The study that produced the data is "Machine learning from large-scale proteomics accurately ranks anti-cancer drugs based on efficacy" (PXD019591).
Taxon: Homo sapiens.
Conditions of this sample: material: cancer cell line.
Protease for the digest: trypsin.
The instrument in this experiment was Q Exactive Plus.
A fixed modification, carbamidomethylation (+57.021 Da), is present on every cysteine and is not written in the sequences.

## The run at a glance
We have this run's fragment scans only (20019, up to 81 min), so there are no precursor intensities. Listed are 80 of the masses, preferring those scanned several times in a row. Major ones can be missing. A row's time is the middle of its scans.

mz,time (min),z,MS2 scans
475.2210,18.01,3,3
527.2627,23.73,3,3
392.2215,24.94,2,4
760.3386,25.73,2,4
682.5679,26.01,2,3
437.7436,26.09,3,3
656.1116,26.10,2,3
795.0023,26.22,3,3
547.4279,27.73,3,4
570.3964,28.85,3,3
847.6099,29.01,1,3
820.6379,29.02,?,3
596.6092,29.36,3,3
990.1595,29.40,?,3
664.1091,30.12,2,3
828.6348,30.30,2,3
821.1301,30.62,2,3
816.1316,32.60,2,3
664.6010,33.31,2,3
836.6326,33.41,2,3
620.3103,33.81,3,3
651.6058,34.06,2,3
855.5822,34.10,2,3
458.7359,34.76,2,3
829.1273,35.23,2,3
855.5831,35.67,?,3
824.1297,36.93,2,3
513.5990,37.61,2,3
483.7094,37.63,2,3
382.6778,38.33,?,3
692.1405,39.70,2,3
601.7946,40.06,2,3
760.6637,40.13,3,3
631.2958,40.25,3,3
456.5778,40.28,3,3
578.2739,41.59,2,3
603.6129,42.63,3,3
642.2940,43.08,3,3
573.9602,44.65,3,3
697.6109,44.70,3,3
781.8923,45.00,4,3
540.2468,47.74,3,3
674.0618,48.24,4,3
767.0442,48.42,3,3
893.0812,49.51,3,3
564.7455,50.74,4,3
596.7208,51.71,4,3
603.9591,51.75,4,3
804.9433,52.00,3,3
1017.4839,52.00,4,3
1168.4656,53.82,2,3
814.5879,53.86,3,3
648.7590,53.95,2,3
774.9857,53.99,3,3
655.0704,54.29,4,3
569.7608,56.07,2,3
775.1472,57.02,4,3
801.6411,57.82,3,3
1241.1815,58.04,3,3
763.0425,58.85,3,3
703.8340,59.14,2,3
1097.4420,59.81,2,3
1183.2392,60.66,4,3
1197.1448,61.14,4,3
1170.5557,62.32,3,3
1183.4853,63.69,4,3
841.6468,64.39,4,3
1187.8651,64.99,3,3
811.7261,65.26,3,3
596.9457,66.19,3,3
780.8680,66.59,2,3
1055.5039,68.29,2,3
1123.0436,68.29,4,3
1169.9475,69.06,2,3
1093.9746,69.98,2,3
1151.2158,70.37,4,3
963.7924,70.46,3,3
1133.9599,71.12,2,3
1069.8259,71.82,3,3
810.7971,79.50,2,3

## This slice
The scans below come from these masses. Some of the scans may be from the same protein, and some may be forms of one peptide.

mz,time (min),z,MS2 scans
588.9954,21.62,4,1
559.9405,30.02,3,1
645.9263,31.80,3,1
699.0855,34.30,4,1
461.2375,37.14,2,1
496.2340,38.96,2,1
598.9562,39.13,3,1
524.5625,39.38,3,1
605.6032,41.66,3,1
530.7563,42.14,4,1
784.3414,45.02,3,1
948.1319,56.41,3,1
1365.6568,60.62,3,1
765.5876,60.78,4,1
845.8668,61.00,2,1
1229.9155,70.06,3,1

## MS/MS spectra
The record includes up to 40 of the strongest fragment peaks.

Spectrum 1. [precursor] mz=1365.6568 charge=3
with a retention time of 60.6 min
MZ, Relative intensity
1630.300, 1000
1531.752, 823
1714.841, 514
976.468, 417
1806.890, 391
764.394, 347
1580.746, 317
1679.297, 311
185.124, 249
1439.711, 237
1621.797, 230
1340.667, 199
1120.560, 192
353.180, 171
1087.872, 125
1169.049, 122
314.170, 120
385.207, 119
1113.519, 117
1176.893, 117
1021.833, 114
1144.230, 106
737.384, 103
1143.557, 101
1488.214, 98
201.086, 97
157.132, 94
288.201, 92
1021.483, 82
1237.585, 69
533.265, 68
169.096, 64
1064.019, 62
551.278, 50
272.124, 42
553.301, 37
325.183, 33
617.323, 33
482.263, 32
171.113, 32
Fragment matches: y_2 +LR = 288.201; y_5 +AEE = 617.323; y_6 +F = 764.394; y_8 +PD = 976.468; y_29²⁺ = 1580.746; b_3 +LAE = 314.170; b_4 +A = 385.207; b_5 +P = 482.263; b_8 +SPA = 737.384; y_20-H3PO4²⁺ = 1064.019; y_21-H3PO4²⁺ = 1120.560; y_25-H3PO4²⁺ = 1340.667; y_27-H3PO4²⁺ = 1439.711; y_29-H3PO4²⁺ = 1531.752; y_33-H3PO4²⁺ = 1714.841; y_35-H3PO4²⁺ = 1806.890; b_6-H2O = 551.278; a_2 = 157.132; AP internal = 169.096; LG internal = 171.113; AE internal = 201.086; AEA internal = 272.124; APSP internal = 353.180
Proposed peptide: LAEAPSPAPTPSPTPVEDLGPQTSTSPGRLS[+79.9663]PDFAEELR
ID confidence: possible, 50%
Not ruled out: LAEAPSPAPTPSPTPVEDLGPQTSTS[+79.9663]PGRLSPDFAEELR, unlikely, 25%; LAEAPSPAPTPSPTPVEDLGPQTS[+79.9663]TSPGRLSPDFAEELR, unlikely, 5%; another sequence or form, unlikely, 20%
Same sequence; the site is what is uncertain.

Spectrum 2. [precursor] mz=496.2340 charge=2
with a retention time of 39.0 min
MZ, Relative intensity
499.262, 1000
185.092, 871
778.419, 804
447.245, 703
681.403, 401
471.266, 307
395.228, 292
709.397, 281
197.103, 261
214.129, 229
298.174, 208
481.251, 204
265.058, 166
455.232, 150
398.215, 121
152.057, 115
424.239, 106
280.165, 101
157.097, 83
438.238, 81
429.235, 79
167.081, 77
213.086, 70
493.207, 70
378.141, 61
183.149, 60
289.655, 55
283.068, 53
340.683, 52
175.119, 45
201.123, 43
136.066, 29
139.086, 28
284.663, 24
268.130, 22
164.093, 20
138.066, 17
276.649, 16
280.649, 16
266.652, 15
Fragment matches: y_2 +S[+79.9663]P = 283.068; y_4 +PL = 493.207; b_2 +GR = 214.129; b_4 +PS = 398.215; b_5 +T = 499.262; b_7 +PL = 709.397; y_2-H3PO4 = 185.092; y_2-H2O = 265.058; y_3-H3PO4 = 298.174; y_3-H2O = 378.141; y_4-H3PO4 = 395.228; b_2-NH3 = 197.103; b_5-H2O = 481.251; b_6-H2O²⁺ = 289.655; b_8-H3PO4 = 778.419; a_5 = 471.266; a_7 = 681.403; prec-H3PO4²⁺ = 447.245
Proposed peptide: GRPSTPLS[+79.9663]P
ID confidence: confident, 99%

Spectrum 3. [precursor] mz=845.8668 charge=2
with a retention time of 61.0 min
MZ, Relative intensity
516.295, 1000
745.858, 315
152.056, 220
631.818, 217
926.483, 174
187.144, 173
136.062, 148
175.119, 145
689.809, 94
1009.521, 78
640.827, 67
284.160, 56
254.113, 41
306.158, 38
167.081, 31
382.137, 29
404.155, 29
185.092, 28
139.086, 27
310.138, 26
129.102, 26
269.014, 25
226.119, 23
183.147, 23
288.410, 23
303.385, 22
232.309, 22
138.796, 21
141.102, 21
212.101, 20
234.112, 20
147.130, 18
Fragment matches: y_1 +R = 175.119; y_2 +M = 306.158; y_4 +PL = 516.295; b_3 +TIS[+79.9663] = 382.137; y_8-H3PO4 = 926.483; y_12-H3PO4²⁺ = 689.809; b_3-H3PO4 = 284.160; a_2 = 187.144; PS-H2O internal = 167.081; PS internal = 185.092
Proposed peptide: TIS[+79.9663]PSTS[+79.9663]NNIPLMR
ID confidence: likely, 80%
Not ruled out: another sequence or form, unlikely, 20%

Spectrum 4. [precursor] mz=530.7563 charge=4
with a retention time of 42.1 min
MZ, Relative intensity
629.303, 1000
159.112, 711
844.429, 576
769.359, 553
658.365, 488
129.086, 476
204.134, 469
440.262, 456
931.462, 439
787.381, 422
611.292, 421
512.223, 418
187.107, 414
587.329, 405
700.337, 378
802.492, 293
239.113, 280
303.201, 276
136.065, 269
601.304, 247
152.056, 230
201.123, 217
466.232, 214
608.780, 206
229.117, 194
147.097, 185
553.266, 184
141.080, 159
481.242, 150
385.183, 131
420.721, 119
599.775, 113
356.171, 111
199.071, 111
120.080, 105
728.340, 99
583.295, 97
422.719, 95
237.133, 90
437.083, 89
Fragment matches: y_2 +GK = 204.134; y_3 +V = 303.201; y_4 +H = 440.262; y_5 +F = 587.329; y_6 +A = 658.365; y_8 +GE = 844.429; y_8²⁺ = 422.719; y_9 +S = 931.462; y_9²⁺ = 466.232; y_11²⁺ +SS = 553.266; b_2 +HT = 239.113; b_6 = 629.303; b_7 +A = 700.337; y_2-NH3 = 187.107; y_12-H2O²⁺ = 608.780; b_5-H2O = 512.223; b_6-H2O = 611.292; b_8-H2O = 769.359; b_8-H2O²⁺ = 385.183; a_6 = 601.304; VE-CO internal = 201.123; VE internal = 229.117; HV internal = 237.133; AFH internal = 356.171; immonium F = 120.080
Proposed peptide: HTFSGVASVESSSGEAFHVGK
ID confidence: confident, 99%

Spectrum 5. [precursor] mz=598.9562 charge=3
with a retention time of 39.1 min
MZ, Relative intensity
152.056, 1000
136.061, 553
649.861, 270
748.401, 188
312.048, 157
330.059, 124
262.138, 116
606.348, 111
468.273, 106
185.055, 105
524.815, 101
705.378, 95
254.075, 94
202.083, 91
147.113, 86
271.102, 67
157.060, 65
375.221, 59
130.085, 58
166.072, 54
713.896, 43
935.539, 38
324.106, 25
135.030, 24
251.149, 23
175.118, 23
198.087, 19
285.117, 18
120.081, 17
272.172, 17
Fragment matches: y_1 +K = 147.113; y_2 +D = 262.138; y_3 +L = 375.221; y_8 = 935.539; y_8²⁺ = 468.273; y_9²⁺ +I = 524.815; y_10²⁺ +Y = 606.348; y_11²⁺ +S = 649.861; y_12²⁺ +Q = 713.896; b_2 +SN = 202.083; y_1-NH3 = 130.085; y_12-NH3²⁺ = 705.378; y_13-H3PO4²⁺ = 748.401; b_2-NH3 = 185.055; b_3-H3PO4 = 271.102; IH internal = 251.149
Proposed peptide: SNS[+79.9663]QSYIGRPIHLDK
ID confidence: confident, 99%

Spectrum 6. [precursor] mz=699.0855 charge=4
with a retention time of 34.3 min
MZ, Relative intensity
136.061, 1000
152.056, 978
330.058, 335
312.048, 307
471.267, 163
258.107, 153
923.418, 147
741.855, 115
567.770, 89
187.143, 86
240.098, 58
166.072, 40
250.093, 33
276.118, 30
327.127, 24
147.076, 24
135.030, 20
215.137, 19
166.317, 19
Fragment matches: y_4 = 471.267; y_10²⁺ = 567.770; y_14²⁺ = 741.855; b_3 +SST = 276.118; b_3-H2O = 258.107; a_2 = 147.076
Proposed peptide: SSTLGQEERPPEPPPGPPSKSS[+79.9663]PQAR
ID confidence: possible, 40%
Not ruled out: SSTLGQEERPPEPPPGPPSKS[+79.9663]SPQAR, unlikely, 10%; SSTLGQEERPPEPPPGPPS[+79.9663]KSSPQAR, unlikely, 10%; another sequence or form, possible, 40%
Same sequence; the site is what is uncertain.

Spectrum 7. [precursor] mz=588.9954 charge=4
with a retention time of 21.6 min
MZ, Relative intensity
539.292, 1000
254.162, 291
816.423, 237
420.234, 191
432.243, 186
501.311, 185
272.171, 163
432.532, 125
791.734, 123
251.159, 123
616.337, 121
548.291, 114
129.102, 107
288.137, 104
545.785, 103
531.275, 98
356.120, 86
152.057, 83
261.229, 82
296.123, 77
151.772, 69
Fragment matches: none made
Proposed peptide: not identified

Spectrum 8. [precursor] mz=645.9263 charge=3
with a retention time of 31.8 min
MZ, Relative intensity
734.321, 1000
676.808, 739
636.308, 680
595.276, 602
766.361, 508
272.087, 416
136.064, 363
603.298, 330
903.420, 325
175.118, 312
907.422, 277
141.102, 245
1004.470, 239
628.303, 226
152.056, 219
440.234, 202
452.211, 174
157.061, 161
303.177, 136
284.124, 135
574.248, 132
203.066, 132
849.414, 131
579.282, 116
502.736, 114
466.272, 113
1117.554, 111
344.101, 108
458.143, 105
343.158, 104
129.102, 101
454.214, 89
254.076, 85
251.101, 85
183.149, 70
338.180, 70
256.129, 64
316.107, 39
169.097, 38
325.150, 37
Fragment matches: y_1 +R = 175.118; y_2 +Q = 303.177; y_3 +H = 440.234; y_4 +Y = 603.298; y_5 +Y = 766.361; y_6 +H = 903.420; y_6²⁺ = 452.211; y_7 +T = 1004.470; y_7²⁺ = 502.736; y_9²⁺ +GQ = 595.276; y_10²⁺ +Y = 676.808; y_11²⁺ +D = 734.321; b_2 +SD = 203.066; b_3-H3PO4 = 272.087
Proposed peptide: SDS[+79.9663]VDYGQTHYYHQR
ID confidence: probable, 95%
Not ruled out: S[+79.9663]DSVDYGQTHYYHQR, unlikely, 5%
Same sequence; the site is what is uncertain.

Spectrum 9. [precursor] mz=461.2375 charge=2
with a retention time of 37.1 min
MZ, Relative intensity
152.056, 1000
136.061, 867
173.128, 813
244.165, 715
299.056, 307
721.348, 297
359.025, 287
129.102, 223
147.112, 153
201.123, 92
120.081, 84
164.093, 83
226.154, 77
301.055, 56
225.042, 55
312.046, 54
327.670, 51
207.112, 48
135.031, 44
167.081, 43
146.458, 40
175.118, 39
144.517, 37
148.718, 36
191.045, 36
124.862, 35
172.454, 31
Fragment matches: none made
Proposed peptide: unassigned

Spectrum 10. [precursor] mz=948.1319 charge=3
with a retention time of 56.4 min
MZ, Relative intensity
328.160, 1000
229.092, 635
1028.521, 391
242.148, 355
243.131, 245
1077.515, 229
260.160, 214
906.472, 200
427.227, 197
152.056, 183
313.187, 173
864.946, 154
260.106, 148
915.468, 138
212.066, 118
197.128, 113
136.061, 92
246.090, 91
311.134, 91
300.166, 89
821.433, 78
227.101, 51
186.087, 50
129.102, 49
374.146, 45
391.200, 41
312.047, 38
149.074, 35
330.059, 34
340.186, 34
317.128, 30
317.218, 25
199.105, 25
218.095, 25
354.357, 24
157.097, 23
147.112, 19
Fragment matches: y_2 +QL = 260.160; y_3 +M = 391.200; y_8 = 915.468; b_2 +NN = 229.092; b_3 +V = 328.160; b_4 +V = 427.227; b_21²⁺ = 1077.515; y_2-H2O = 242.148; y_2-NH3 = 243.131; b_2-NH3 = 212.066; b_3-NH3 = 311.134; b_17-H3PO4²⁺ = 821.433; b_18-H3PO4²⁺ = 864.946; b_21-H3PO4²⁺ = 1028.521; a_3 = 300.166; AN internal = 186.087; VP internal = 197.128; TP internal = 199.105; NM-CO internal = 218.095; PE internal = 227.101; NM internal = 246.090; MQ internal = 260.106; NVV internal = 313.187; ANM internal = 317.128; PEL internal = 340.186; NMQ internal = 374.146
Proposed peptide: NNVVPSKPGAS[+79.9663]AISHTVSTPELANMQL
ID confidence: unlikely, 25%
Not ruled out: NNVVPSKPGASAIS[+79.9663]HTVSTPELANMQL, unlikely, 20%; NNVVPS[+79.9663]KPGASAISHTVSTPELANMQL, unlikely, 20%; NNVVPSKPGASAISHT[+79.9663]VSTPELANMQL, unlikely, 10%; another sequence or form, unlikely, 25%
Same sequence; the site is what is uncertain.

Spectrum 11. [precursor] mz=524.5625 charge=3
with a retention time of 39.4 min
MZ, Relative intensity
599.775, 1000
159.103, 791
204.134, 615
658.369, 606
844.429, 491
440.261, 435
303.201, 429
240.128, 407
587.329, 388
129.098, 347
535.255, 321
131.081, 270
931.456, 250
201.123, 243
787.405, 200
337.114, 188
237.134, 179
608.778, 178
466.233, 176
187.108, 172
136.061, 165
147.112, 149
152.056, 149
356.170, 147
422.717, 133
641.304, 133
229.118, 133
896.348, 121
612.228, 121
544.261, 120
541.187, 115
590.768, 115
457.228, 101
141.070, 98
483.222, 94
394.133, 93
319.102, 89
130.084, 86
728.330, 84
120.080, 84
Compared with scan 4, this peptide measures about 548.33 Da lighter. Recurring here: scan 4's y_3, y_4, y_5, y_6, y_8, y_8²⁺, y_9 and y_9²⁺.
Fragment matches: y_1 +K = 147.112; y_2 +G = 204.134; y_3 +V = 303.201; y_4 +H = 440.261; y_5 +F = 587.329; y_6 +A = 658.369; y_7 +E = 787.405; y_8 +G = 844.429; y_8²⁺ = 422.717; y_9 +S = 931.456; y_9²⁺ = 466.233; y_1-NH3 = 130.084; y_2-NH3 = 187.108; y_9-H2O²⁺ = 457.228; y_11-H3PO4²⁺ = 544.261; y_12-H3PO4²⁺ = 608.778; a_2 = 131.081; VE-CO internal = 201.123; VE internal = 229.118; HV internal = 237.134; AFH internal = 356.170; immonium F = 120.080
Proposed peptide: ASVES[+79.9663]SSGEAFHVGK
ID confidence: likely, 75%
Not ruled out: ASVESS[+79.9663]SGEAFHVGK, unlikely, 20%
Same sequence; the site is what is uncertain.

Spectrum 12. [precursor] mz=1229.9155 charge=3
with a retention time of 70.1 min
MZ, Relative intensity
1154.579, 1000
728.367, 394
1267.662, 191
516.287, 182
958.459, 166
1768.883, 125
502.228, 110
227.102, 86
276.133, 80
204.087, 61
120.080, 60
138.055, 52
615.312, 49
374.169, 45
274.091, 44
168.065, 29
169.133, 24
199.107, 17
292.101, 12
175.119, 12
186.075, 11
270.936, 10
Fragment matches: y_1 +R = 175.119; y_4 +INN = 516.287; y_6 +PD = 728.367; y_8 +TE = 958.459; y_10 +PV = 1154.579; y_11 +L = 1267.662; y_15 = 1768.883; PE-CO internal = 199.107; PE internal = 227.102; FQ internal = 276.133; PEF internal = 374.169; QPEF internal = 502.228; PEFQL internal = 615.312; immonium F = 120.080
Proposed peptide: SLPVHTS[+79.9663]PQNMLMFQQPEFQLPVTEPDINNR
ID confidence: possible, 40%
Not ruled out: S[+79.9663]LPVHTSPQNMLMFQQPEFQLPVTEPDINNR, unlikely, 10%; SLPVHT[+79.9663]SPQNMLMFQQPEFQLPVTEPDINNR, unlikely, 5%; another sequence or form, possible, 45%
Same sequence; the site is what is uncertain.

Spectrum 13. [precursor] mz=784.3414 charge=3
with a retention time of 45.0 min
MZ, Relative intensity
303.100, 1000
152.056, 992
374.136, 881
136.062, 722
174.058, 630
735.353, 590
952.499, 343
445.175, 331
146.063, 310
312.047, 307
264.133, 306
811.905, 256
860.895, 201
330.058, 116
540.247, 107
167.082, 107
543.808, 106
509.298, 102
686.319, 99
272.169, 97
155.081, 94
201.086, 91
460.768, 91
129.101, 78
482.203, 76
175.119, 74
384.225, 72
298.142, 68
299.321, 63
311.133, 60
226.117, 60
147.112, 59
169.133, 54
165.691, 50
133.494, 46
Fragment matches: y_1 +K = 147.112; y_4 +S[+79.9663]PA = 482.203; y_16²⁺ = 860.895; b_1 +[+42.0106]-M = 174.058; b_2 +E = 303.100; b_3 +A = 374.136; b_4 +A = 445.175; y_1-H2O = 129.101; y_4-H3PO4 = 384.225; y_9-H3PO4 = 952.499; y_16-H3PO4²⁺ = 811.905; a_1 = 146.063; GP internal = 155.081; EA internal = 201.086; GPA internal = 226.117; PAE internal = 298.142
Proposed peptide: [+42.0106]-MEAAADGPAETQSPVEKDS[+79.9663]PAK
ID confidence: probable, 90%

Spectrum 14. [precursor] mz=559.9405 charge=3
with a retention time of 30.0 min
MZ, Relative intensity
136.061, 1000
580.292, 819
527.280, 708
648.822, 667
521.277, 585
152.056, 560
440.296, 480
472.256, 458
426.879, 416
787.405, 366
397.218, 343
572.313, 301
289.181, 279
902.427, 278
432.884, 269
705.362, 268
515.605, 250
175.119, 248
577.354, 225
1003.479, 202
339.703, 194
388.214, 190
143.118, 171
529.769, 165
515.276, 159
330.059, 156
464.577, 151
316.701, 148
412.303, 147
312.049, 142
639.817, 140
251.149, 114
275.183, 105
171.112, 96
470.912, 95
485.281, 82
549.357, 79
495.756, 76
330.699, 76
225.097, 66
Fragment matches: y_1 +R = 175.119; b_4 = 440.296; b_5 +H = 577.354; b_5²⁺ = 289.181; b_6²⁺ +T = 339.703; b_7²⁺ +D = 397.218; y_4-H3PO4 = 485.281; y_5-H3PO4 = 572.313; y_7-H3PO4 = 787.405; y_8-H3PO4 = 902.427; y_9-H3PO4 = 1003.479; b_6-H2O²⁺ = 330.699; b_7-H2O²⁺ = 388.214; b_9-H2O²⁺ = 495.756; a_4 = 412.303; a_5 = 549.357; prec-H3PO4³⁺ = 527.280
Proposed peptide: RGILHTDSQSQS[+79.9663]LR
ID confidence: likely, 65%
Not ruled out: RGILHTDSQS[+79.9663]QSLR, unlikely, 30%; RGILHTDS[+79.9663]QSQSLR, unlikely, 5%
Same sequence; the site is what is uncertain.

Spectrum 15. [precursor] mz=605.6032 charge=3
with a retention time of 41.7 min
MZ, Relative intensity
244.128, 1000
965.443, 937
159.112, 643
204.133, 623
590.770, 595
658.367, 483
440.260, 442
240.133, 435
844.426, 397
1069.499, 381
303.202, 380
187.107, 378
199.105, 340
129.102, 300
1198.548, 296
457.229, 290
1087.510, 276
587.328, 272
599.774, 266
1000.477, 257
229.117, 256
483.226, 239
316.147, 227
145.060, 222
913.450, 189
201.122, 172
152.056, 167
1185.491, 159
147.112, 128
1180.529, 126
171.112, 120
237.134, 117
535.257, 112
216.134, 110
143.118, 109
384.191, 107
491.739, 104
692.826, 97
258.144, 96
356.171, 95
Against scan 4, the neutral mass is about 305.21 Da lighter. Recurring here: that scan's y_2, y_3, y_4, y_5, y_6 and y_8.
Fragment matches: y_1 +K = 147.112; y_2 +G = 204.133; y_3 +V = 303.202; y_4 +H = 440.260; y_5 +F = 587.328; y_6 +A = 658.367; y_8 +GE = 844.426; y_11 +SSS[+79.9663] = 1185.491; b_2 +SG = 145.060; b_3 +V = 244.128; y_1-H2O = 129.102; y_2-NH3 = 187.107; y_9-H3PO4 = 913.450; y_9-H3PO4²⁺ = 457.229; y_10-H3PO4 = 1000.477; y_11-H3PO4 = 1087.510; a_3 = 216.134; VA-CO internal = 143.118; VA internal = 171.112; VE-CO internal = 201.122; VE internal = 229.117; HV internal = 237.134; VAS-H2O internal = 240.133; VAS internal = 258.144; SVE internal = 316.147; AFH internal = 356.171
Proposed peptide: SGVASVESSS[+79.9663]GEAFHVGK
ID confidence: confident, 98%

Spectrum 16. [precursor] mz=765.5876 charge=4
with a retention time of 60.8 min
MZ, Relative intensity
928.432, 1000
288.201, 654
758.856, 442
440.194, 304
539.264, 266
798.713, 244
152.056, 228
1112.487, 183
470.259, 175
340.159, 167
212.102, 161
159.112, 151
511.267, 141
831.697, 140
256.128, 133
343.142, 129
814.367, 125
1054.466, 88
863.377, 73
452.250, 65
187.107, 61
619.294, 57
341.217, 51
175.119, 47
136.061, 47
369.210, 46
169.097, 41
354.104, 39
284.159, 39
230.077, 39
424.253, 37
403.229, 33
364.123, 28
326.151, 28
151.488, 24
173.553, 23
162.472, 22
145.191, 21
Fragment matches: y_1 +R = 175.119; y_2 +L = 288.201; y_3 +D = 403.229; b_2 +SV = 187.107; b_3 +S[+79.9663] = 354.104; y_13-H3PO4²⁺ = 758.856; y_16-H3PO4²⁺ = 928.432; b_2-H2O = 169.097; b_3-H3PO4 = 256.128; b_4-H3PO4 = 369.210; b_5-H3PO4 = 470.259; a_2 = 159.112; PN internal = 212.102; PPM internal = 326.151; PNQ internal = 340.159; PMN internal = 343.142; PPMN internal = 440.194; PPMNV internal = 539.264
Proposed peptide: SVS[+79.9663]LTPPMNVPNQPLGHGWMS[+79.9663]HEDLR
ID confidence: possible, 60%
Not ruled out: S[+79.9663]VSLTPPMNVPNQPLGHGWMS[+79.9663]HEDLR, unlikely, 20%; SVSLT[+79.9663]PPMNVPNQPLGHGWMS[+79.9663]HEDLR, unlikely, 10%
Same sequence; the site is what is uncertain.

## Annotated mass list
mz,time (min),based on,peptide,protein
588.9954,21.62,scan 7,not assigned,-
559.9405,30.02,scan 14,RGILHTDSQSQS[+79.9663]LR (site uncertain),PTPN14
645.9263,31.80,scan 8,SDS[+79.9663]VDYGQTHYYHQR (site uncertain),SAMD4A
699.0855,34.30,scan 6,SSTLGQEERPPEPPPGPPSKSS[+79.9663]PQAR (only a guess),"ARAP3, if the peptide is right"
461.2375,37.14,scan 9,not assigned,-
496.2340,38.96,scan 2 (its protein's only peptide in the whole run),GRPSTPLS[+79.9663]P,VCY (rests on one peptide)
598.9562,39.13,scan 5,SNS[+79.9663]QSYIGRPIHLDK,PRKD1
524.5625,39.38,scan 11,ASVES[+79.9663]SSGEAFHVGK (site uncertain),"AHSG of Bos taurus, a contaminant"
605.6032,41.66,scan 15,SGVASVESSS[+79.9663]GEAFHVGK,"AHSG of Bos taurus, a contaminant"
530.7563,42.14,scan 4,HTFSGVASVESSSGEAFHVGK,"AHSG of Bos taurus, a contaminant"
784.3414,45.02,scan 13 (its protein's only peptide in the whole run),[+42.0106]-MEAAADGPAETQSPVEKDS[+79.9663]PAK,TGIF2LX (or a close relative) (rests on one peptide)
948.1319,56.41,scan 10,NNVVPSKPGAS[+79.9663]AISHTVSTPELANMQL (only a guess),"PTPN14, if the peptide is right"
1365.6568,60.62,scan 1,LAEAPSPAPTPSPTPVEDLGPQTSTSPGRLS[+79.9663]PDFAEELR (uncertain),"a variant or close relative of SCRIB, if the peptide is right"
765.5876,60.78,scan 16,SVS[+79.9663]LTPPMNVPNQPLGHGWMS[+79.9663]HEDLR (site uncertain),SAMD4A
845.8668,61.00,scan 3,TIS[+79.9663]PSTS[+79.9663]NNIPLMR (uncertain),"PRKD1 (or a close relative), if the peptide is right"
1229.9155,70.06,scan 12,SLPVHTS[+79.9663]PQNMLMFQQPEFQLPVTEPDINNR (only a guess),"SAMD4A, if the peptide is right"

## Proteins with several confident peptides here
- Scans 4, 11 and 15: 3 peptides of Alpha-2-HS-glycoprotein (AHSG, P12763, Bos taurus), a common contaminant. These scans cover residues 313-333 of its 359 residues.
- Scans 8 and 16: 2 peptides of Protein Smaug homolog 1 (SAMD4A, Q9UPU9). These scans cover residues 166-180 and 252-277 of its 718 residues. Scan 12 may belong here too.